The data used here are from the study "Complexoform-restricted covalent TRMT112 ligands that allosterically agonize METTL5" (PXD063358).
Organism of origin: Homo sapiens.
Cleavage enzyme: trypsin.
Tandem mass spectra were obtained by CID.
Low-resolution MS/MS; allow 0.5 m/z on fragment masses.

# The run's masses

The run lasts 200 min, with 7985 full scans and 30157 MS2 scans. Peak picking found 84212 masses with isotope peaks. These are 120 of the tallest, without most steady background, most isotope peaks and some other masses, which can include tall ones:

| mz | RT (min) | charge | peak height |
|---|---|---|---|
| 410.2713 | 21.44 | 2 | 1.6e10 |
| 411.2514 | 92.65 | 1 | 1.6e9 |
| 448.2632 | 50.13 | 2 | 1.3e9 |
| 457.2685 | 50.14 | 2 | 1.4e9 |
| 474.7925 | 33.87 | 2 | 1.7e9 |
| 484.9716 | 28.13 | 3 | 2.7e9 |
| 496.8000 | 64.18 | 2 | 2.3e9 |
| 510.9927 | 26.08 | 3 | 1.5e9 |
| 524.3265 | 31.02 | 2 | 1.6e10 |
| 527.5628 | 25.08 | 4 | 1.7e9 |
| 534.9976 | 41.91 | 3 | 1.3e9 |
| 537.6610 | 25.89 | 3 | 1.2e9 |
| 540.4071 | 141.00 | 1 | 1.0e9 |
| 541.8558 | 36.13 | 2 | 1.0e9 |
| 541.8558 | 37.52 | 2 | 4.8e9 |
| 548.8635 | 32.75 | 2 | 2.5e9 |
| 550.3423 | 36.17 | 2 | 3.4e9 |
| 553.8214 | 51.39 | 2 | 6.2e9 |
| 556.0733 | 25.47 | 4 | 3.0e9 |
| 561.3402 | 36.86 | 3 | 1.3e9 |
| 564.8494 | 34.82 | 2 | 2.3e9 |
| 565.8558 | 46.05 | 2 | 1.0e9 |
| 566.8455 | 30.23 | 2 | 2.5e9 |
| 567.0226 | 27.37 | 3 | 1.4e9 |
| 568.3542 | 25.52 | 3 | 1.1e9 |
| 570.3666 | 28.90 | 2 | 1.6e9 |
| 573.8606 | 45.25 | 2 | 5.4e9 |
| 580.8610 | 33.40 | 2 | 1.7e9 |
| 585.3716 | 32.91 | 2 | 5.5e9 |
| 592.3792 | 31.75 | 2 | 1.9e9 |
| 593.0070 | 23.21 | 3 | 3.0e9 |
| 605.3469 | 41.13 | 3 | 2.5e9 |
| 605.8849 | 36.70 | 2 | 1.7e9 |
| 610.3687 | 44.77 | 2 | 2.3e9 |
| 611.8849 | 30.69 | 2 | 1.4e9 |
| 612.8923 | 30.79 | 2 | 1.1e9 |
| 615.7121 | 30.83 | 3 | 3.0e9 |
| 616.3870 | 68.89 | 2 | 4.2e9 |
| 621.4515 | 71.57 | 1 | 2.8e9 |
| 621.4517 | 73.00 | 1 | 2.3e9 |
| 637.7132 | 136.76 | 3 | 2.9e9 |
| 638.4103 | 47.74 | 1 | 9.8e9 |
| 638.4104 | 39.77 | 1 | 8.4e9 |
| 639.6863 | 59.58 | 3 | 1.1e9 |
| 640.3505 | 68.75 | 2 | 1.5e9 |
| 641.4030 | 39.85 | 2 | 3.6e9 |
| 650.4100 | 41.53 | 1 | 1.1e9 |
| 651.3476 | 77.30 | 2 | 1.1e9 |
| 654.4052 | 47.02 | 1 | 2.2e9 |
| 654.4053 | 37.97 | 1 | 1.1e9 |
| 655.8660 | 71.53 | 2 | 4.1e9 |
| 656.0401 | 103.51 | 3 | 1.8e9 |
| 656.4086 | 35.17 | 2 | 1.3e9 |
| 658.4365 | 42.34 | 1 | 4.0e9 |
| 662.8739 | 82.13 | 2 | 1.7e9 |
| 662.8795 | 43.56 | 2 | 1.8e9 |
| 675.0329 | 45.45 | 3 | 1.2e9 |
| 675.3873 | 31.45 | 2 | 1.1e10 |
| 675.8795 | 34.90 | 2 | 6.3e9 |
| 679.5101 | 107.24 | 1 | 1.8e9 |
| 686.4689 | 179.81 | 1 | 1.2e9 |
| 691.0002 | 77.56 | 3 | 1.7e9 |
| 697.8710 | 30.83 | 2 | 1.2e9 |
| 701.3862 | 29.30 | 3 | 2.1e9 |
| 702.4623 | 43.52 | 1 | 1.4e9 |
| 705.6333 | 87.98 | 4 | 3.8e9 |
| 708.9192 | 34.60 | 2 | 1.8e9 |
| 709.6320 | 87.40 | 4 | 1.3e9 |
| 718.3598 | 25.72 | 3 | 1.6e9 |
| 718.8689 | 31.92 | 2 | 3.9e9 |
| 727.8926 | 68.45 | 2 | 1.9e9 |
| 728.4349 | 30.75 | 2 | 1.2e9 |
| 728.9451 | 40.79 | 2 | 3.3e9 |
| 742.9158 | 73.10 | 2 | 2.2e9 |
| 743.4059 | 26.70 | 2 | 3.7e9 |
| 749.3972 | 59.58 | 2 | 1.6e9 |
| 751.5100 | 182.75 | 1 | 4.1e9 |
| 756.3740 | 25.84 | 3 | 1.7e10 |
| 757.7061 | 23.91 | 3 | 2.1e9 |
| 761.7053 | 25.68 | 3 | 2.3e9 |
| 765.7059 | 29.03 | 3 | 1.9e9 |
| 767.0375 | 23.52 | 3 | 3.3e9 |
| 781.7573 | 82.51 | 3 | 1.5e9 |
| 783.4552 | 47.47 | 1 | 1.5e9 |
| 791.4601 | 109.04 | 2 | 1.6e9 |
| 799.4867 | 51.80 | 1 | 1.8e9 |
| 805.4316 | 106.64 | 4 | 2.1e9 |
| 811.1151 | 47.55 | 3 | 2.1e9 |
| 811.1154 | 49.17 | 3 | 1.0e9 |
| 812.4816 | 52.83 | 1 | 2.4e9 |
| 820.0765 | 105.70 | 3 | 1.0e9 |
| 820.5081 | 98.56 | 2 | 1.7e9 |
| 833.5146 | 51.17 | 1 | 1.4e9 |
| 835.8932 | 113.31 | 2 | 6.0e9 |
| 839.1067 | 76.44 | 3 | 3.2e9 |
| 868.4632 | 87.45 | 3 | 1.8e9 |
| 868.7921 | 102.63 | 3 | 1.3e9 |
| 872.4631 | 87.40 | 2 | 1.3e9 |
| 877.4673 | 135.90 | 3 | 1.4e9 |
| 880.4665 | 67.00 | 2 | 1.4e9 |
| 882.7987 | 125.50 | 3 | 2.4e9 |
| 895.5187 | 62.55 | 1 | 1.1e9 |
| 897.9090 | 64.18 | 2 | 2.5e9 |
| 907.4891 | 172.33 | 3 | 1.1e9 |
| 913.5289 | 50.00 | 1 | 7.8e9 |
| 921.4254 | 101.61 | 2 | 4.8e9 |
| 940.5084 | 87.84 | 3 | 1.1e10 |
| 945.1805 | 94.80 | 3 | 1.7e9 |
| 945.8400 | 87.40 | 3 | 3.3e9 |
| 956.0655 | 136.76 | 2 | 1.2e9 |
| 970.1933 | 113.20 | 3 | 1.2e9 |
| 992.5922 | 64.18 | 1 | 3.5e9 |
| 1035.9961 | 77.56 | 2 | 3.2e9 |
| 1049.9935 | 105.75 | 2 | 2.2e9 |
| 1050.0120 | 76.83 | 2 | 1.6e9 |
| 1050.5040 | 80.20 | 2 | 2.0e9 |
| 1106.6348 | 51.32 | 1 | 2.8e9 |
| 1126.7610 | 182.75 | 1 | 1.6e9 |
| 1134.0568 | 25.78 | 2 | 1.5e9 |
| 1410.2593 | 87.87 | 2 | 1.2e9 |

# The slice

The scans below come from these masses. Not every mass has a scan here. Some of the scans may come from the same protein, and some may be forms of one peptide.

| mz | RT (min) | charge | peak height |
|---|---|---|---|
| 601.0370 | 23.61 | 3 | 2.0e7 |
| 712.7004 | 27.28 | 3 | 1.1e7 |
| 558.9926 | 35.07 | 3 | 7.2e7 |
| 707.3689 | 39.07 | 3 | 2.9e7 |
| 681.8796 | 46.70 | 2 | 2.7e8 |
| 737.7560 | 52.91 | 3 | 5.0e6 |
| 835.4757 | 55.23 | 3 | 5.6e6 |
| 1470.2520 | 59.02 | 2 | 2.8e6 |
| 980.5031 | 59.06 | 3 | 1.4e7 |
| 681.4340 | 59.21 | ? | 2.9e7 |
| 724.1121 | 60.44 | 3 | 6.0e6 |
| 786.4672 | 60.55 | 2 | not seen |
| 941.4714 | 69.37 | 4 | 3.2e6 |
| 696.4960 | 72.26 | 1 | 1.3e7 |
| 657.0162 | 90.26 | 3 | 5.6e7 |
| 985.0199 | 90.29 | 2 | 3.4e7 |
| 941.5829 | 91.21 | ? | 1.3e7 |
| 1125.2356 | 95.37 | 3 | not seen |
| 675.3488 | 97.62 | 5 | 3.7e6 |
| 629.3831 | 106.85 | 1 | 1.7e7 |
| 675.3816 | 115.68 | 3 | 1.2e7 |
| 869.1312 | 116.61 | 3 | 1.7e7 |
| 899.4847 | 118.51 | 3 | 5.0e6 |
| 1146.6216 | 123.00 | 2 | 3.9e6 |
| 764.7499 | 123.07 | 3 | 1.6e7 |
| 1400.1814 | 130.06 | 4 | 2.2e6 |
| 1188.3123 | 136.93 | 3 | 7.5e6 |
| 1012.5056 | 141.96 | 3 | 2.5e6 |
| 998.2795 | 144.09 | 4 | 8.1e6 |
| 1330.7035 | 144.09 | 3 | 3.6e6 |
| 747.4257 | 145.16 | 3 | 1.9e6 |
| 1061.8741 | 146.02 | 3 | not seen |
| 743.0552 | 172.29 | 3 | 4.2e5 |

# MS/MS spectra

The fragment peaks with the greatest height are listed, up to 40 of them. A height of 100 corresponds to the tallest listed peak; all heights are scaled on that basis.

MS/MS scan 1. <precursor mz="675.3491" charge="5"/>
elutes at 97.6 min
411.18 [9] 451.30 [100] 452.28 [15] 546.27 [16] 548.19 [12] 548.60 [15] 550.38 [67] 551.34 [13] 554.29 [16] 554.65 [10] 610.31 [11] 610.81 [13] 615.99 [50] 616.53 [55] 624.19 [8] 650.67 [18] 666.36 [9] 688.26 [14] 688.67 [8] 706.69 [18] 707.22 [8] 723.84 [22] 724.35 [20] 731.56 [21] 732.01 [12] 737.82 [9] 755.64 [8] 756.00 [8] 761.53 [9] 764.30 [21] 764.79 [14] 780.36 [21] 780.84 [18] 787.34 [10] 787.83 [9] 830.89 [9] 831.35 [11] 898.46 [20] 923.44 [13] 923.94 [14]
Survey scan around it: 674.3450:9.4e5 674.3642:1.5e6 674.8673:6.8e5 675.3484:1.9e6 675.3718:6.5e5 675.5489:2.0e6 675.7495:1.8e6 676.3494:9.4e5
Candidates:
1. [TMTpro]-AYHEQLTVAEITNAC[Carbamidomethyl]FEPANQMVK[TMTpro] 90%
Source protein: Tubulin alpha-1C chain (TUBA1C, Q9BQE3)
Peaks accounted for: 451.30 = y(1), 452.28 = y(1) 13C, 550.38 = y(2), 551.34 = y(2) 13C, 723.84 = b(10)++, 787.34 = b(4)-H2O, 830.89 = b(12)++, 923.44 = y(5) or b(14)++

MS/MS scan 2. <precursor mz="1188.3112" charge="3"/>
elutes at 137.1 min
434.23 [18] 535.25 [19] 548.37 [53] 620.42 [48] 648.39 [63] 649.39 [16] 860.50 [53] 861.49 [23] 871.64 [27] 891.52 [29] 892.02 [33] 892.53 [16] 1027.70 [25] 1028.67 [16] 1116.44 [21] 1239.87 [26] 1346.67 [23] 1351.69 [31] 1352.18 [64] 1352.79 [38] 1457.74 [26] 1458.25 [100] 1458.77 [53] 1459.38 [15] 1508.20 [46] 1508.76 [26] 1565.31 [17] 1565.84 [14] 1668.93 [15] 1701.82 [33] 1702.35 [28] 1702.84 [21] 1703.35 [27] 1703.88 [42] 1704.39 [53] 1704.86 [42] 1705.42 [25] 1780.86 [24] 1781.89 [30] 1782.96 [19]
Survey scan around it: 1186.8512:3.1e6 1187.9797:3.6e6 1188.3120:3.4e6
Candidates:
1. [TMTpro]-ETLPDSGFSANIEDINEADLVRPLLPK[TMTpro] isolated at M+1 40%
2. [TMTpro]-ETLPDSGFSANIEDIN[Deamidated]EADLVRPLLPK[TMTpro] 30%
3. [TMTpro]-ETLPDSGFSAN[Deamidated]IEDINEADLVRPLLPK[TMTpro] 10%
Source protein: Protein SON (SON, P18583), if the peptide is right
Peaks accounted for, taking the likeliest candidate: 434.23 = b(1), 535.25 = b(2), 548.37 = y(2), 620.42 = a(3), 648.39 = b(3), 649.39 = b(3) 13C, 860.50 = b(5), 861.49 = b(5) 13C, 871.64 = y(5), 892.02 = y(13)++, 1027.70 = y(6), 1028.67 = y(6) 13C, 1239.87 = y(8), 1346.67 = b(22)++, 1352.18 = y(22)++, 1458.25 = y(24)++, 1508.20 = b(25)++, 1508.76 = a(12), 1565.31 = y(26)++, 1668.93 = y(12), 1780.86 = b(14)

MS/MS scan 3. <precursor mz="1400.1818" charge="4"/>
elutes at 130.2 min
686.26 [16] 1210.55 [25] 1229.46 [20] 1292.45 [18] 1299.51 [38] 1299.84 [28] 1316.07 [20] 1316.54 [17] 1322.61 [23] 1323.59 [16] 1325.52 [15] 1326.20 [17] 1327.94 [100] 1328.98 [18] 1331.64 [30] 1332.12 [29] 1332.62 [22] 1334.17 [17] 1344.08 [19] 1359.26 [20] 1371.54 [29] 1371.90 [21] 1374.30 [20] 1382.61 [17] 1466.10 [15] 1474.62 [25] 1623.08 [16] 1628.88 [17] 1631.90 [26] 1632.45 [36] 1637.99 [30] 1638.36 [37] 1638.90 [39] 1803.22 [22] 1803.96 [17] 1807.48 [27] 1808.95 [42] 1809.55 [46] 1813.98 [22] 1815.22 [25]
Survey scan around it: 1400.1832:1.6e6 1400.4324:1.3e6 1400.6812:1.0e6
Candidates: no peptide assigned

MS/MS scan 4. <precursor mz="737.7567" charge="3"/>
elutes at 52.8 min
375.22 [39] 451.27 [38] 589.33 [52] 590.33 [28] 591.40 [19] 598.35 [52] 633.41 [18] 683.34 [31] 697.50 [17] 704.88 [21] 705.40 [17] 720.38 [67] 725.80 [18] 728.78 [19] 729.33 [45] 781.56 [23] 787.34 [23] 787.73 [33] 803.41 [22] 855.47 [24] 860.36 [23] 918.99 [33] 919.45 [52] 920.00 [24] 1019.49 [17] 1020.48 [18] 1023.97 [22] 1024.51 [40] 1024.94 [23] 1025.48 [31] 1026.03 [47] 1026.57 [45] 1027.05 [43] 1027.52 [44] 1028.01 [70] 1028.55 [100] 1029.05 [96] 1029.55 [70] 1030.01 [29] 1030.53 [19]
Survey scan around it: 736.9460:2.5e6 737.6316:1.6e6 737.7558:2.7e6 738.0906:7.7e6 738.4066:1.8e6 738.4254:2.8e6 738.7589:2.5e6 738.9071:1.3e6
Candidates:
1. [TMTpro]-SNNK[TMTpro]ENITIVDISR 45%
Source protein: Transmembrane protein 126A (TMEM126A, Q9H061), if the peptide is right
Peaks accounted for: 375.22 = y(3), 589.33 = y(5), 704.88 = b(7)++, 803.41 = y(7), 919.45 = b(11)++, 1019.49 = b(13)++

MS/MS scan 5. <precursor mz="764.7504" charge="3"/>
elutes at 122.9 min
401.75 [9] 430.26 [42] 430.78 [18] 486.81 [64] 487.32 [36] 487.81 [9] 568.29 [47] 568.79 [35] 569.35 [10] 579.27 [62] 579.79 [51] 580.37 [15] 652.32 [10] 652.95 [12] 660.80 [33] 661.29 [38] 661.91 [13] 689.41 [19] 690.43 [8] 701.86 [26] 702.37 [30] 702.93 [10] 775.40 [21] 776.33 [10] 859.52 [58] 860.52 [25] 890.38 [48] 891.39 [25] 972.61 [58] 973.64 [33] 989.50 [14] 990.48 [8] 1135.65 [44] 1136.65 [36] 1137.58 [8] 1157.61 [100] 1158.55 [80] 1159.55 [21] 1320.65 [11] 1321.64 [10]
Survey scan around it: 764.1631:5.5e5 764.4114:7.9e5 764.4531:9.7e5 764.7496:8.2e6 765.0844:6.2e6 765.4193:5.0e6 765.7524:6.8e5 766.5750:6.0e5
Candidates:
1. [TMTpro]-AIAELGIYPAVDPLDSTSR 90%
Source protein: ATP synthase F(1) complex subunit beta, mitochondrial (ATP5F1B, P06576)
Peaks accounted for: 401.75 = b(5)++, 579.27 = y(11)++, 660.80 = y(12)++, 689.41 = b(4), 690.43 = b(4) 13C, 702.37 = b(11)++, 775.40 = y(7), 776.33 = y(7) 13C, 859.52 = b(6), 860.52 = b(6) 13C, 890.38 = y(8), 891.39 = y(8) 13C, 972.61 = b(7), 973.64 = b(7) 13C, 989.50 = y(9), 990.48 = y(9) 13C, 1135.65 = b(8), 1136.65 = b(8) 13C, 1157.61 = y(11), 1158.55 = y(11) 13C, 1320.65 = y(12), 1321.64 = y(12) 13C

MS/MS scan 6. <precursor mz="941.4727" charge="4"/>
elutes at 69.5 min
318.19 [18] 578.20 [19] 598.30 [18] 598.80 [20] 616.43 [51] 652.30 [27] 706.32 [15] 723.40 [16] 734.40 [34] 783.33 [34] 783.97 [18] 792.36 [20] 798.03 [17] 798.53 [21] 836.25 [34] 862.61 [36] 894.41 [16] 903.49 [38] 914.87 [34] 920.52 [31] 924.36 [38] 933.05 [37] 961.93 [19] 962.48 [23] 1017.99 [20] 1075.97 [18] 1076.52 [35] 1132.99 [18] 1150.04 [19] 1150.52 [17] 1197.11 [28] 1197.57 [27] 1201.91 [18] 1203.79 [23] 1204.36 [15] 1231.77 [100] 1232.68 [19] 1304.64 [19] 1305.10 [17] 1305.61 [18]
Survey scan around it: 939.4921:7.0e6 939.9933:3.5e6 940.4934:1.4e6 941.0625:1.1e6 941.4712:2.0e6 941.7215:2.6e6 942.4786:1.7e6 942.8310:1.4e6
Candidates:
1. [TMTpro]-DDDNVFSSNLPSEPVDISTAM[Oxidation]SERALAQK[TMTpro] isolated at M+2 15%
2. [TMTpro]-VQEFNNC[Carbamidomethyl]LNRGQSSPQRSYSSSHSSPAK[TMTpro] isolated at M+2 10%
3. [TMTpro]-DDDNVFSSNLPSEPVDISTAM[Oxidation]SERALAQ[Deamidated]K[TMTpro] isolated at M+1 10%
Source protein: Protein SON (SON, P18583), if the peptide is right
Peaks accounted for, taking the likeliest candidate: 1076.52 = y(27)+++

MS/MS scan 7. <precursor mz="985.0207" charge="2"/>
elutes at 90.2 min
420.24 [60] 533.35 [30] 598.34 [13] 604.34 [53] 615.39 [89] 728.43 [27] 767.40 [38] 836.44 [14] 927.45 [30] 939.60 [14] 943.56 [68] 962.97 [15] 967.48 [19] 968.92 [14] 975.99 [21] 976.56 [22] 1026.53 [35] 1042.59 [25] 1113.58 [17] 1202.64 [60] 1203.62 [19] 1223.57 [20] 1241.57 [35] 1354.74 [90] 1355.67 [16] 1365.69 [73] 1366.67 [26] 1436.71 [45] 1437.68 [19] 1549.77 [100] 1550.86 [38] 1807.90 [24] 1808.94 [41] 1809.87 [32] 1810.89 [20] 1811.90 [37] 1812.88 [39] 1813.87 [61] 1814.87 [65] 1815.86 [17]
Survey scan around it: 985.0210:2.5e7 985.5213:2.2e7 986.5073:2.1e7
Candidates:
1. [TMTpro]-DLAYC[Carbamidomethyl]VSQLPLTER 99%
Source protein: Condensin complex subunit 1 (NCAPD2, Q15021)
Peaks accounted for: 420.24 = b(1), 533.35 = b(2), 598.34 = y(5)-NH3, 604.34 = b(3), 615.39 = y(5), 728.43 = y(6), 767.40 = b(4), 927.45 = b(5), 943.56 = y(8), 975.99 = parent-H2O++, 1026.53 = b(6), 1042.59 = y(9), 1113.58 = b(7), 1202.64 = y(10), 1203.62 = y(10) 13C, 1223.57 = b(8)-H2O, 1241.57 = b(8), 1354.74 = b(9), 1355.67 = b(9) 13C, 1365.69 = y(11), 1366.67 = y(11) 13C, 1436.71 = y(12), 1437.68 = y(12) 13C, 1549.77 = y(13), 1550.86 = y(13) 13C

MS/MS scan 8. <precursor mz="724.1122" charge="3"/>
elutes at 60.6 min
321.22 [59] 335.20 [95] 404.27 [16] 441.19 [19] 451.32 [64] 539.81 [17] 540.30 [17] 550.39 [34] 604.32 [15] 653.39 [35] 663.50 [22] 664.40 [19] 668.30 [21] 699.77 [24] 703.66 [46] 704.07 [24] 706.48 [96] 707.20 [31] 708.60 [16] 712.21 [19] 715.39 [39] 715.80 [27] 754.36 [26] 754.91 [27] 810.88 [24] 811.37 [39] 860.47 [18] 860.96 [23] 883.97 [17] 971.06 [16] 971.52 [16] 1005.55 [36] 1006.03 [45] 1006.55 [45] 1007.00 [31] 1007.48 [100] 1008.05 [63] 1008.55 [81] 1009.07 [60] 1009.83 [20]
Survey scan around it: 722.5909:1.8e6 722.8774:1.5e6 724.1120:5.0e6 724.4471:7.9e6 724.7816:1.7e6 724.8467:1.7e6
Candidates:
1. [TMTpro]-VLK[TMTpro]EEGNELVK[TMTpro] 85%
Source protein: Mitochondrial import receptor subunit TOM34 (TOMM34, Q15785)
Peaks accounted for: 404.27 = b(1), 451.32 = y(1), 540.30 = b(4)++, 550.39 = y(2), 604.32 = b(5)++, 663.50 = y(3), 754.91 = b(8)++, 811.37 = b(9)++, 860.96 = b(10)++, 883.97 = y(10)++

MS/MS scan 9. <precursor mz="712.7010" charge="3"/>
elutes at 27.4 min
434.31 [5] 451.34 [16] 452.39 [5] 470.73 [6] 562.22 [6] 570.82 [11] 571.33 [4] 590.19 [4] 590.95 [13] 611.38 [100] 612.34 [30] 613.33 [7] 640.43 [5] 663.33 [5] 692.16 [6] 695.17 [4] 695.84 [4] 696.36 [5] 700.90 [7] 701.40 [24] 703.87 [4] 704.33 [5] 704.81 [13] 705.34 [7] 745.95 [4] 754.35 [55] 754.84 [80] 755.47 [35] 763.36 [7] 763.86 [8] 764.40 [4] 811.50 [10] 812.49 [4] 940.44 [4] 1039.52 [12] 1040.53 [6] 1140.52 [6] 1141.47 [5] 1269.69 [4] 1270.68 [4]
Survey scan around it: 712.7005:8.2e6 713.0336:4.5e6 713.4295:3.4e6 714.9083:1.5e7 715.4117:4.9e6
Candidates:
1. [TMTpro]-ESTGNM[Oxidation]VTGQTVC[Carbamidomethyl]K[TMTpro] 99%
Source protein: Condensin complex subunit 1 (NCAPD2, Q15021)
Peaks accounted for: 451.34 = y(1), 452.39 = y(1) 13C, 570.82 = b(8)++, 611.38 = y(2), 612.34 = y(2) 13C, 704.81 = b(11)-H2O++, 754.84 = b(12)-H2O++, 763.86 = b(12)++, 811.50 = y(4), 812.49 = y(4) 13C, 940.44 = b(6), 1039.52 = b(7), 1040.53 = b(7) 13C, 1140.52 = b(8), 1141.47 = b(8) 13C

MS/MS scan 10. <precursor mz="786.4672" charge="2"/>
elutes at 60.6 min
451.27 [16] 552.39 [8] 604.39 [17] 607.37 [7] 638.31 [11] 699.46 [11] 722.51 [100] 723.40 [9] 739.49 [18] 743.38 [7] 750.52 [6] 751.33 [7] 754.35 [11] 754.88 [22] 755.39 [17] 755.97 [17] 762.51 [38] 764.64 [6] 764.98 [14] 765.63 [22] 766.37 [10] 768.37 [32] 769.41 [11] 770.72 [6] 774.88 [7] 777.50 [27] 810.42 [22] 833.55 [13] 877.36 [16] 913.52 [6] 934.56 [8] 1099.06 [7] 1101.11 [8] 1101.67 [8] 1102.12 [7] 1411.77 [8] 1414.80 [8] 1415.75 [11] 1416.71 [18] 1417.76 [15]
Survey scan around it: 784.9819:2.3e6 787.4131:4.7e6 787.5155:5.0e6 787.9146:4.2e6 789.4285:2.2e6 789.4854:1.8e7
Candidates:
1. [TMTpro]-GFETAPLTK[TMTpro] 99%
Source protein: Rho guanine nucleotide exchange factor 6 (ARHGEF6, Q15052)
Peaks accounted for: 451.27 = y(1), 552.39 = y(2), 638.31 = b(3), 739.49 = b(4), 762.51 = y(4), 777.50 = parent-H2O++, 810.42 = b(5), 833.55 = y(5), 934.56 = y(6)

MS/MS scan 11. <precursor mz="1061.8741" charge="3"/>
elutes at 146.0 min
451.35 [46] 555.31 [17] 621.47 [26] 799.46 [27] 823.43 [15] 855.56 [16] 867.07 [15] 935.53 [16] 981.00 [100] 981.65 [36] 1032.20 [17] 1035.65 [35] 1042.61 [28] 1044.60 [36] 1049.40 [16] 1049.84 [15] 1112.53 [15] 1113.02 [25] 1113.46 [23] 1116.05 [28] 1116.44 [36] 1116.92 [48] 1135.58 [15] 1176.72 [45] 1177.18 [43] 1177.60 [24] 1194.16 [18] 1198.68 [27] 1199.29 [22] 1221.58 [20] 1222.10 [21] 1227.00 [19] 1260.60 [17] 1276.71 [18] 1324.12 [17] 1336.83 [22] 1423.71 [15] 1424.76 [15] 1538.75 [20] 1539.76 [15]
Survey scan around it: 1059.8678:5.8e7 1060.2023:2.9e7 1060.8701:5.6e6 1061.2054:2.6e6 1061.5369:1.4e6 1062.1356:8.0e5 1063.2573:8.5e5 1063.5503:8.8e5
Candidates:
1. [TMTpro]-GC[Carbamidomethyl]ATLQVEIFDPDDLYSGVNFSK[TMTpro] 90%
Source protein: Rho guanine nucleotide exchange factor 6 (ARHGEF6, Q15052)
Peaks accounted for: 451.35 = y(1), 799.46 = y(4), 823.43 = y(12)++, 867.07 = b(13)-H2O++, 935.53 = b(6), 981.00 = b(15)-H2O++, 1042.61 = y(7), 1116.05 = y(17)-H2O++, 1276.71 = b(9), 1324.12 = b(21)++, 1423.71 = b(10), 1424.76 = b(10) 13C, 1538.75 = b(11), 1539.76 = b(11) 13C

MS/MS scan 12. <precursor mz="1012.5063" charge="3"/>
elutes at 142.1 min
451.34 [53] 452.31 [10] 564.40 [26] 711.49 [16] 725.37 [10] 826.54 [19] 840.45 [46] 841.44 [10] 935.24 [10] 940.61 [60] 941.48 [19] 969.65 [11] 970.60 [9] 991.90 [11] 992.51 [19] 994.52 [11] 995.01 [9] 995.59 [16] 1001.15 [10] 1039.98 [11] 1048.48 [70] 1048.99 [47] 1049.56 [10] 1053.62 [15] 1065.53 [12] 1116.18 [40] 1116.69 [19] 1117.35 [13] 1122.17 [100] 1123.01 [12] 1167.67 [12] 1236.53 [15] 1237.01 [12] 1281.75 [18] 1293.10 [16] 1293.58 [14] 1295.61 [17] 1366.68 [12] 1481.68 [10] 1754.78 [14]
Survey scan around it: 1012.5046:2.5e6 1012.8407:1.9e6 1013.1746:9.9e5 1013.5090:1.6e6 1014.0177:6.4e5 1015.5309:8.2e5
Candidates:
1. [TMTpro]-FC[Carbamidomethyl]LDPQTEADC[Carbamidomethyl]INNINDFLK[TMTpro] 99%
Source protein: Rho guanine nucleotide exchange factor 6 (ARHGEF6, Q15052)
Peaks accounted for: 451.34 = y(1), 564.40 = y(2), 711.49 = y(3), 725.37 = b(3), 826.54 = y(4), 840.45 = b(4), 841.44 = b(4) 13C, 935.24 = b(13)++ or y(13)++, 940.61 = y(5), 941.48 = y(5) 13C, 991.90 = b(14)++, 1039.98 = b(15)-H2O++ or b(15)-NH3++, 1048.48 = b(15)++, 1053.62 = y(6), 1065.53 = b(6), 1167.67 = y(7), 1236.53 = b(18)++, 1281.75 = y(8), 1293.58 = b(19)++, 1295.61 = b(8), 1366.68 = b(9), 1481.68 = b(10), 1754.78 = b(12)

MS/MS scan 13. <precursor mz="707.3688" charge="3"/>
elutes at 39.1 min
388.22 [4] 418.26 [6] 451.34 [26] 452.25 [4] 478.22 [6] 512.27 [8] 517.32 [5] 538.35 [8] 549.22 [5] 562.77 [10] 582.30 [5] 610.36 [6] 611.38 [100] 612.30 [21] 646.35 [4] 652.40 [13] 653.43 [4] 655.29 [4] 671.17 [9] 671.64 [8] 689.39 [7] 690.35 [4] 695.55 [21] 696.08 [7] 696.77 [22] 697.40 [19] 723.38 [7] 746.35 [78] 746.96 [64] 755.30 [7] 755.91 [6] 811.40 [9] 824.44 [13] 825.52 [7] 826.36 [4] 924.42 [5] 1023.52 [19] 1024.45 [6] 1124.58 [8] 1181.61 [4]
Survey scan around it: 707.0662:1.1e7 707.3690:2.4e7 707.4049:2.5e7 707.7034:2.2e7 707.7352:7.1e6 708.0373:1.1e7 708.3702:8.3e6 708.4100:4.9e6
Against scan 9, the neutral mass is about 16.00 Da lighter. The peaks in common include scan 9's y(1), y(2) and y(4). Moved by the same mass, divided by the ion's charge: that scan's b(6) to 924.42, b(7) to 1023.52, b(8) to 1124.58, b(8)++ to 562.77.
Candidates:
1. [TMTpro]-ESTGNMVTGQTVC[Carbamidomethyl]K[TMTpro] 99%
Source protein: Condensin complex subunit 1 (NCAPD2, Q15021)
Peaks accounted for: 451.34 = y(1), 452.25 = y(1) 13C, 512.27 = b(7)++, 549.22 = y(7)++, 562.77 = b(8)++, 582.30 = b(9)-H2O++, 611.38 = y(2), 612.30 = y(2) 13C, 646.35 = b(10)-H2O++, 696.77 = b(11)-H2O++, 746.35 = b(12)-H2O++, 755.30 = b(12)++, 811.40 = y(4), 924.42 = b(6), 1023.52 = b(7), 1024.45 = b(7) 13C, 1124.58 = b(8), 1181.61 = b(9)

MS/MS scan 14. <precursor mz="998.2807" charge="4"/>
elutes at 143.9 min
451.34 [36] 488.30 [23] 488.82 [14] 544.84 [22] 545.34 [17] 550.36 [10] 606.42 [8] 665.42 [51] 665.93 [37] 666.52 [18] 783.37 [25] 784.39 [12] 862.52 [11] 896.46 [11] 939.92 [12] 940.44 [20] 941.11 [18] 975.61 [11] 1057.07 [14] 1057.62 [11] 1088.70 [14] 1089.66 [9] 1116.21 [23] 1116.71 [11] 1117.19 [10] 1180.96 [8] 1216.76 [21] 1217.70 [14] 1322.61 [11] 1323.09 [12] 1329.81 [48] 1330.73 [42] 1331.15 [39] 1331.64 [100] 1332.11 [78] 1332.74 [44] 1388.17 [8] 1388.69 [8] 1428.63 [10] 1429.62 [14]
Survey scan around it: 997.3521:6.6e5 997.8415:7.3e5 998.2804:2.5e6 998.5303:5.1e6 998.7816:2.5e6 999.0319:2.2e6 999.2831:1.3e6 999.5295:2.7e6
Candidates:
1. [TMTpro]-STLQQLLQLPQGEEEIPEQIANTETTEDVK[TMTpro] 90%
Source protein: Condensin complex subunit 1 (NCAPD2, Q15021)
Peaks accounted for: 451.34 = y(1), 488.30 = b(6)++, 544.84 = b(7)++, 550.36 = y(2), 606.42 = b(3), 665.42 = y(3), 862.52 = b(5), 939.92 = y(14)++, 975.61 = b(6), 1057.07 = b(16)++, 1088.70 = b(7), 1089.66 = b(7) 13C, 1116.71 = y(17)-H2O++, 1216.76 = b(8), 1217.70 = b(8) 13C, 1329.81 = b(9), 1330.73 = b(9) 13C, 1331.64 = y(21)++, 1388.17 = y(22)++

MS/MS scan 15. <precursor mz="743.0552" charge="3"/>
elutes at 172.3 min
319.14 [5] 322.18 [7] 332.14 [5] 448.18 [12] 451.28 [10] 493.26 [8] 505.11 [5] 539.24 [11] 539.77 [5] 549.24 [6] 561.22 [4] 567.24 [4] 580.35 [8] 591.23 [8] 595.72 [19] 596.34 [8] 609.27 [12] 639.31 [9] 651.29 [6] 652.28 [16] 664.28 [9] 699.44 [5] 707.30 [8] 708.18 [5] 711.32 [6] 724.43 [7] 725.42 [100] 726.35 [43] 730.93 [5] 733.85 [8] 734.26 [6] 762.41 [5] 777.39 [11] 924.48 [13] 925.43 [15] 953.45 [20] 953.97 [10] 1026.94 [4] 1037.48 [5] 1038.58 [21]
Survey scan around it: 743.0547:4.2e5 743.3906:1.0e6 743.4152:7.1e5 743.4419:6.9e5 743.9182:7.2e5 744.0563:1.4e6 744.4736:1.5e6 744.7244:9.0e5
Candidates:
1. [TMTpro]-DQEGQ[Deamidated]DVLLFIDNIFR 60%
2. [TMTpro]-DQ[Deamidated]EGQDVLLFIDNIFR 20%
Same sequence; the site is what is uncertain.
Source protein: ATP synthase F(1) complex subunit beta, mitochondrial (ATP5F1B, P06576)
Peaks accounted for, taking the likeliest candidate: 322.18 = y(2), 539.24 = b(7)++, 549.24 = y(4), 595.72 = b(8)++, 652.28 = b(9)++, 664.28 = y(5), 725.42 = b(10)++, 734.26 = b(4), 777.39 = y(6), 924.48 = y(7), 953.45 = b(14)++, 1026.94 = b(15)++, 1037.48 = y(8)

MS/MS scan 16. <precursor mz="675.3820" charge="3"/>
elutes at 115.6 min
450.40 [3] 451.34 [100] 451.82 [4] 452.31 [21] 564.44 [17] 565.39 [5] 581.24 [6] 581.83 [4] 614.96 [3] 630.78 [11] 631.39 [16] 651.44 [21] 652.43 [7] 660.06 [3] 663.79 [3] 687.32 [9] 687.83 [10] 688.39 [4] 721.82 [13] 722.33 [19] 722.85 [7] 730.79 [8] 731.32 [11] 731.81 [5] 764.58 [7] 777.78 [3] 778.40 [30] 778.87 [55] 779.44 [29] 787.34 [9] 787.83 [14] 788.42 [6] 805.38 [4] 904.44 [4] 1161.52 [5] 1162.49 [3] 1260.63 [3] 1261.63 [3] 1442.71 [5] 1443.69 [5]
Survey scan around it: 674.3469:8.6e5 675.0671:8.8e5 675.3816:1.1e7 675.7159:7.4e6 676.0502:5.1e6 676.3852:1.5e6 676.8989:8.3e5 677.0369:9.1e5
Candidates:
1. SGGVNQYVVQEVLSIK[TMTpro] 99%
Source protein: Condensin complex subunit 1 (NCAPD2, Q15021)
Peaks accounted for: 451.34 = y(1), 564.44 = y(2), 565.39 = y(2) 13C, 581.24 = b(11)++, 630.78 = b(12)++, 651.44 = y(3), 652.43 = y(3) 13C, 660.06 = y(9)++, 687.83 = b(13)++, 721.82 = b(14)-H2O++, 731.32 = b(14)++, 764.58 = y(4), 778.87 = b(15)-H2O++, 787.83 = b(15)++, 805.38 = b(8), 904.44 = b(9), 1161.52 = b(11), 1162.49 = b(11) 13C, 1260.63 = b(12), 1442.71 = b(14)-H2O

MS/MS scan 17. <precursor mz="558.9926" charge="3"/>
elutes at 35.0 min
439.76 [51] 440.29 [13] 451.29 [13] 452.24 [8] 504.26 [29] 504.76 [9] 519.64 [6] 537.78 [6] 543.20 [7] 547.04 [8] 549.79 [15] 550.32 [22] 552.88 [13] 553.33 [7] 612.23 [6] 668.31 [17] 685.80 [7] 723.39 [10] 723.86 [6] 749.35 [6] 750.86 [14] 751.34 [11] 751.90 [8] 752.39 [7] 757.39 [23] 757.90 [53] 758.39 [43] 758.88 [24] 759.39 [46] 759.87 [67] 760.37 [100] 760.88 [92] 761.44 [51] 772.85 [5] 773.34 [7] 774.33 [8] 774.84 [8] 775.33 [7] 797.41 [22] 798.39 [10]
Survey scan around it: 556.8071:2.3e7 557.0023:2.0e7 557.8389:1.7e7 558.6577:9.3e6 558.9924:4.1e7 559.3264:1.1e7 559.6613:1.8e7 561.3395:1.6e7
Candidates:
1. [TMTpro]-FSEEASLK[TMTpro]R 90%
Source protein: B-cell lymphoma 6 protein (BCL6, P41182)
Peaks accounted for: 439.76 = y(5)++, 504.26 = y(6)++, 668.31 = b(3), 750.86 = b(8)++, 797.41 = b(4), 798.39 = b(4) 13C

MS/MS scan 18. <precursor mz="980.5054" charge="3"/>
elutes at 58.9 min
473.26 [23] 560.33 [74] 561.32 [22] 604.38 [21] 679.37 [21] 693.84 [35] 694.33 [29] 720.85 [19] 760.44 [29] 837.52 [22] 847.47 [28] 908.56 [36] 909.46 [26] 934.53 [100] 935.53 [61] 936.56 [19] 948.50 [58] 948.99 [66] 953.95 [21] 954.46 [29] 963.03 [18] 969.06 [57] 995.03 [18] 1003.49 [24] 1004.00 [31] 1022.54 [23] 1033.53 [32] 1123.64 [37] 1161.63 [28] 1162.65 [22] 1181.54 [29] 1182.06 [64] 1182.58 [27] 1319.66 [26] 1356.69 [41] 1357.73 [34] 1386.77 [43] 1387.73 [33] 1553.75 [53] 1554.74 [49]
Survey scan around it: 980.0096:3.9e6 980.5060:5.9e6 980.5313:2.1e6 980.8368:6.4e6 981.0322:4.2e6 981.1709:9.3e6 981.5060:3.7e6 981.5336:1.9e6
Candidates:
1. [TMTpro]-SSSLSAANTSQTNPQGAVSSTVSGLQR 99%
Source protein: Rho guanine nucleotide exchange factor 6 (ARHGEF6, Q15052)
Peaks accounted for: 473.26 = y(4), 560.33 = y(5), 561.32 = y(5) 13C, 679.37 = b(4), 693.84 = y(14)++, 760.44 = y(7), 837.52 = b(6), 847.47 = y(8), 908.56 = b(7), 909.46 = b(7) 13C, 934.53 = y(9), 935.53 = y(9) 13C, 954.46 = b(17)++, 1004.00 = b(18)++, 1022.54 = b(8), 1033.53 = y(10), 1123.64 = b(9), 1161.63 = y(12), 1162.65 = y(12) 13C, 1181.54 = b(22)-H2O++, 1319.66 = b(25)++, 1386.77 = y(14), 1387.73 = y(14) 13C, 1553.75 = b(13), 1554.74 = b(13) 13C

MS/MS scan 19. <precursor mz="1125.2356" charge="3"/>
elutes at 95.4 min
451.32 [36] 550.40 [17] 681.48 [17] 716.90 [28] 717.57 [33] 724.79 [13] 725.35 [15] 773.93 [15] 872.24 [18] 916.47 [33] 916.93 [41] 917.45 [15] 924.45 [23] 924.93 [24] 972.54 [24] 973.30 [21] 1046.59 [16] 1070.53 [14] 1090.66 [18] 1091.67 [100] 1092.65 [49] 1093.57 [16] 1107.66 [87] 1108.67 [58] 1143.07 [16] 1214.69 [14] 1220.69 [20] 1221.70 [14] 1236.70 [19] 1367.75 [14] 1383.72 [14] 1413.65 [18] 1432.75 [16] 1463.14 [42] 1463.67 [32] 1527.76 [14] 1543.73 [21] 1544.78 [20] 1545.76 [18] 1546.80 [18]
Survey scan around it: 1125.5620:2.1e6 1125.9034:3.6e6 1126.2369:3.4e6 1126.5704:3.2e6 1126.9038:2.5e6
Candidates:
1. [TMTpro]-AYHEQLTVAEITN[Deamidated]AC[Carbamidomethyl]FEPANQMVK[TMTpro] 40%
2. [TMTpro]-AYHEQ[Deamidated]LTVAEITNAC[Carbamidomethyl]FEPANQMVK[TMTpro] 25%
Same sequence; the site is what is uncertain.
Source protein: Tubulin alpha-1C chain (TUBA1C, Q9BQE3), if the peptide is right
Peaks accounted for, taking the likeliest candidate: 451.32 = y(1), 550.40 = y(2), 681.48 = y(3), 916.47 = b(5)-NH3, 924.45 = b(14)++, 1046.59 = b(6), 1091.67 = y(7), 1092.65 = y(7) 13C, 1220.69 = y(8), 1221.70 = y(8) 13C, 1367.75 = y(9), 1527.76 = y(10)

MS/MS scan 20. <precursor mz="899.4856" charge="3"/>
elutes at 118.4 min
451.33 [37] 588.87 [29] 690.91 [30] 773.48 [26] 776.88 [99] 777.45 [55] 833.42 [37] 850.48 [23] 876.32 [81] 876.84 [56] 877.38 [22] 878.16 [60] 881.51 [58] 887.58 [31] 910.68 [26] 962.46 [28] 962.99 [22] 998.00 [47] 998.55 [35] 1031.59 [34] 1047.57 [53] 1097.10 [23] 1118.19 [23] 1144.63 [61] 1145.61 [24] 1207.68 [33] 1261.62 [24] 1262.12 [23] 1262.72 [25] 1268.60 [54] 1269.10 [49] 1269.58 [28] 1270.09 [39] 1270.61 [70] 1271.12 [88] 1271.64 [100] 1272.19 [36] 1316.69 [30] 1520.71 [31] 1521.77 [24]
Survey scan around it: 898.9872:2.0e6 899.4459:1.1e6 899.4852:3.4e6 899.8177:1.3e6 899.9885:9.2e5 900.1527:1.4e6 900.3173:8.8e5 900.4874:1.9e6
Candidates:
1. [TMTpro]-K[TMTpro]YFEGFGDIEEAVVITDR 99%
Source protein: RNA-binding protein 38 (RBM38, Q9H0Z9)
Peaks accounted for: 588.87 = b(4)++, 690.91 = b(6)++, 773.48 = y(7), 776.88 = b(8)++, 833.42 = b(9)++, 962.46 = b(11)++, 998.00 = b(12)++, 1031.59 = y(9), 1047.57 = b(13)++ or b(3), 1097.10 = b(14)++, 1144.63 = y(10), 1145.61 = y(10) 13C, 1261.62 = b(17)++, 1316.69 = y(12), 1520.71 = y(14), 1521.77 = y(14) 13C

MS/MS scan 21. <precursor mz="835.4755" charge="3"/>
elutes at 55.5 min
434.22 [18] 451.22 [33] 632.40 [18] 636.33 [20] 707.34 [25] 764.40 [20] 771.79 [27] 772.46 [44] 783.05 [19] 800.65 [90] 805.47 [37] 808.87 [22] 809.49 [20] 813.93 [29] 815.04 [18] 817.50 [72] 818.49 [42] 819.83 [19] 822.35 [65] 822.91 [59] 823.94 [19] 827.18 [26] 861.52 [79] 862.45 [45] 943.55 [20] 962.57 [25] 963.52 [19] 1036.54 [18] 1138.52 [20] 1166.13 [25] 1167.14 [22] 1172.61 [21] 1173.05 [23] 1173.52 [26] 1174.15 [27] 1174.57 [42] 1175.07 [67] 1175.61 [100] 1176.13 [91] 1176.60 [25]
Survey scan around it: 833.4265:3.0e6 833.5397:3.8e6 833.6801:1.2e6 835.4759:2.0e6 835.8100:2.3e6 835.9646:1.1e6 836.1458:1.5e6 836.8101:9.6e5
Candidates:
1. [TMTpro]-EFLSAK[TMTpro]EETPGAGQK[TMTpro] 99%
Source protein: Equilibrative nucleobase transporter 1 (SLC43A3, Q8NBI5)
Peaks accounted for: 434.22 = b(1), 451.22 = y(1), 636.33 = y(3), 707.34 = y(4) or b(7)++, 764.40 = y(5), 771.79 = b(8)++, 822.35 = b(9)++, 827.18 = y(10)++, 861.52 = y(6), 962.57 = y(7) or y(13)++, 1036.54 = y(14)++

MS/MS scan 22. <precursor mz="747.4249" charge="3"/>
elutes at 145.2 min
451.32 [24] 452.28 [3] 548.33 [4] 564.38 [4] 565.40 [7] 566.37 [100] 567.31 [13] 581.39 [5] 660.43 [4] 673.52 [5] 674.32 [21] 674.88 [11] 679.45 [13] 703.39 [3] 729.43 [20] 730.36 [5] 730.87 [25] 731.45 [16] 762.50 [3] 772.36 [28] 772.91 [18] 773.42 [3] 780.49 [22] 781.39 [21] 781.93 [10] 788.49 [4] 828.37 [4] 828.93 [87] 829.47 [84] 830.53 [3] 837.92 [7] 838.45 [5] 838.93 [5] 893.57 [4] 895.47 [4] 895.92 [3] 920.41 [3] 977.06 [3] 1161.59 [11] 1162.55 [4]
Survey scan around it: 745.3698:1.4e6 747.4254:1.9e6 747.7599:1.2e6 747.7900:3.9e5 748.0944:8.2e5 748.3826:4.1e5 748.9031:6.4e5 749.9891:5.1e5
Candidates:
1. [TMTpro]-LSGLIEDEWITIDK[TMTpro] 99%
Source protein: tRNA (guanosine(18)-2'-O)-methyltransferase TARBP1 (TARBP1, Q13395)
Peaks accounted for: 451.32 = y(1), 452.28 = y(1) 13C, 548.33 = y(2)-H2O, 566.37 = y(2), 567.31 = y(2) 13C, 581.39 = b(8)++, 674.32 = b(9)++, 679.45 = y(3), 730.87 = b(10)++, 762.50 = y(4)-H2O, 772.36 = b(11)-H2O++, 780.49 = y(4), 788.49 = b(5), 828.93 = b(12)-H2O++, 837.92 = b(12)++, 893.57 = y(5), 895.47 = b(13)++, 1161.59 = b(8), 1162.55 = b(8) 13C

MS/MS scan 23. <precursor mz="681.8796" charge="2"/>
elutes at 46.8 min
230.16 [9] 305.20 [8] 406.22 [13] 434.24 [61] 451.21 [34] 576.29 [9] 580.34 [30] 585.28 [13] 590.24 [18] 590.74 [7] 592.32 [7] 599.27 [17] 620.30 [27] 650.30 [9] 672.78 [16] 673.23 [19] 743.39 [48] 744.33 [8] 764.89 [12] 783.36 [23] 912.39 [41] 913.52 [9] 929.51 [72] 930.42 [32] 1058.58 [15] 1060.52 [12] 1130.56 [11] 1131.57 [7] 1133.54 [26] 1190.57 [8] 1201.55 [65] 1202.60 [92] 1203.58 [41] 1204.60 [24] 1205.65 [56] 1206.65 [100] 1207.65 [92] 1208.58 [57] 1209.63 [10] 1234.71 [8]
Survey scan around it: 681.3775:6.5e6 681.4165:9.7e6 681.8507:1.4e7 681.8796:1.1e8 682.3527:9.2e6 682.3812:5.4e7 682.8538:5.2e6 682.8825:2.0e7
Candidates: not identified

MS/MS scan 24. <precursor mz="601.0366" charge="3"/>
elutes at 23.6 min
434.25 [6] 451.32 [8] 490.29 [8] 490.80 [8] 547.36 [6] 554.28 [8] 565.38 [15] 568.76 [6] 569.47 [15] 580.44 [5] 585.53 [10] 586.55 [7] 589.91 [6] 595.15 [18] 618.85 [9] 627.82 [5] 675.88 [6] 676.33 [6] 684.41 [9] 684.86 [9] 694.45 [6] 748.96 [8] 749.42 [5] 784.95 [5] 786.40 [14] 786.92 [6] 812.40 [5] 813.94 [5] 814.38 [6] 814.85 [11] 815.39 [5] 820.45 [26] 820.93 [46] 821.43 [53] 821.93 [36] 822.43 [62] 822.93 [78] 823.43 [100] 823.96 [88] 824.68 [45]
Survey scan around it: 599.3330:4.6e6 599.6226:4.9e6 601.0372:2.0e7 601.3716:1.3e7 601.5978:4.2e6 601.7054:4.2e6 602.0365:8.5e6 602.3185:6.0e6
Candidates:
1. [TMTpro]-ELK[TMTpro]QENK[TMTpro] 99%
Source protein: Rho guanine nucleotide exchange factor 6 (ARHGEF6, Q15052)
Peaks accounted for: 434.25 = b(1), 451.32 = y(1), 565.38 = y(2), 595.15 = parent-H2O+++, 618.85 = b(5)++ or y(5)-H2O++, 684.86 = y(6)++, 694.45 = y(3), 822.43 = y(4)

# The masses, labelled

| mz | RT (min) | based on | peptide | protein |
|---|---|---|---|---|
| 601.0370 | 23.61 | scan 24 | [TMTpro]-ELK[TMTpro]QENK[TMTpro] | ARHGEF6 |
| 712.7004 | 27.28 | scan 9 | [TMTpro]-ESTGNM[Oxidation]VTGQTVC[Carbamidomethyl]K[TMTpro] | NCAPD2 |
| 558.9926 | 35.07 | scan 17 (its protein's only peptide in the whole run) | [TMTpro]-FSEEASLK[TMTpro]R | BCL6 (rests on one peptide) |
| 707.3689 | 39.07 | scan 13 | [TMTpro]-ESTGNMVTGQTVC[Carbamidomethyl]K[TMTpro] | NCAPD2 |
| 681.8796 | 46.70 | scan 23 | not assigned | - |
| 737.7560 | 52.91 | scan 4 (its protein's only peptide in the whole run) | [TMTpro]-SNNK[TMTpro]ENITIVDISR (only a guess) | TMEM126A, if the peptide is right (rests on one peptide) |
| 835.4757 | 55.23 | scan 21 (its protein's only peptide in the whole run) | [TMTpro]-EFLSAK[TMTpro]EETPGAGQK[TMTpro] | SLC43A3 (rests on one peptide) |
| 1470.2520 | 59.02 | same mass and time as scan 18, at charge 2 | [TMTpro]-SSSLSAANTSQTNPQGAVSSTVSGLQR | ARHGEF6 |
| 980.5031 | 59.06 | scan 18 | [TMTpro]-SSSLSAANTSQTNPQGAVSSTVSGLQR | ARHGEF6 |
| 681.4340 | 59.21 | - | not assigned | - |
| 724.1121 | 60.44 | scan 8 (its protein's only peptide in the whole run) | [TMTpro]-VLK[TMTpro]EEGNELVK[TMTpro] | TOMM34 (rests on one peptide) |
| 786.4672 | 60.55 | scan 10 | [TMTpro]-GFETAPLTK[TMTpro] | ARHGEF6 |
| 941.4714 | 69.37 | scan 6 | [TMTpro]-DDDNVFSSNLPSEPVDISTAM[Oxidation]SERALAQK[TMTpro] isolated at M+2 (only a guess) | SON, if the peptide is right |
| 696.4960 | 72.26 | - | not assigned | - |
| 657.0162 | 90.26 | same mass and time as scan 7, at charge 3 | [TMTpro]-DLAYC[Carbamidomethyl]VSQLPLTER | NCAPD2 |
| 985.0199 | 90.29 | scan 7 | [TMTpro]-DLAYC[Carbamidomethyl]VSQLPLTER | NCAPD2 |
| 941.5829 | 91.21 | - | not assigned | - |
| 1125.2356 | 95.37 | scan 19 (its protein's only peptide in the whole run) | [TMTpro]-AYHEQLTVAEITN[Deamidated]AC[Carbamidomethyl]FEPANQMVK[TMTpro] (only a guess) | TUBA1C, if the peptide is right (rests on one peptide) |
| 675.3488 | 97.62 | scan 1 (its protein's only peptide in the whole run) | [TMTpro]-AYHEQLTVAEITNAC[Carbamidomethyl]FEPANQMVK[TMTpro] | TUBA1C (rests on one peptide) |
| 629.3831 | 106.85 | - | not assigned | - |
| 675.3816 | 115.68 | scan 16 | SGGVNQYVVQEVLSIK[TMTpro] | NCAPD2 |
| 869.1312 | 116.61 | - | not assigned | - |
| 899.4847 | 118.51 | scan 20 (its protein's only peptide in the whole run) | [TMTpro]-K[TMTpro]YFEGFGDIEEAVVITDR | RBM38 (rests on one peptide) |
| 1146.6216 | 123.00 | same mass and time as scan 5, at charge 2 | [TMTpro]-AIAELGIYPAVDPLDSTSR | ATP5F1B |
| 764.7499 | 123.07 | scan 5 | [TMTpro]-AIAELGIYPAVDPLDSTSR | ATP5F1B |
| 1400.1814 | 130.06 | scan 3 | not assigned | - |
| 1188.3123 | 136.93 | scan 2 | [TMTpro]-ETLPDSGFSANIEDINEADLVRPLLPK[TMTpro] isolated at M+1 (only a guess) | SON, if the peptide is right |
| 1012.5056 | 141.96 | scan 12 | [TMTpro]-FC[Carbamidomethyl]LDPQTEADC[Carbamidomethyl]INNINDFLK[TMTpro] | ARHGEF6 |
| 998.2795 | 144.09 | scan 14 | [TMTpro]-STLQQLLQLPQGEEEIPEQIANTETTEDVK[TMTpro] | NCAPD2 |
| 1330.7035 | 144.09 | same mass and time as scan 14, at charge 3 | [TMTpro]-STLQQLLQLPQGEEEIPEQIANTETTEDVK[TMTpro] | NCAPD2 |
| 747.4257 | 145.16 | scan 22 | [TMTpro]-LSGLIEDEWITIDK[TMTpro] | TARBP1 |
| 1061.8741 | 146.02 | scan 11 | [TMTpro]-GC[Carbamidomethyl]ATLQVEIFDPDDLYSGVNFSK[TMTpro] | ARHGEF6 |
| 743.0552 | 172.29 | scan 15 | [TMTpro]-DQEGQ[Deamidated]DVLLFIDNIFR (site uncertain) | ATP5F1B |

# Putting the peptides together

- Scans 5 and 15: 2 peptides of ATP synthase F(1) complex subunit beta, mitochondrial (ATP5F1B, P06576). These scans cover residues 295-310 and 388-406 of its 529 residues.
- Scans 7, 9, 13, 14 and 16: 4 peptides of Condensin complex subunit 1 (NCAPD2, Q15021). These scans cover residues 20-35, 488-517, 584-597 and 1225-1238 of its 1401 residues.
- Scans 10, 11, 12, 18 and 24: 5 peptides of Rho guanine nucleotide exchange factor 6 (ARHGEF6, Q15052). These scans cover residues 56-98, 122-148, 231-239 and 727-733 of its 776 residues.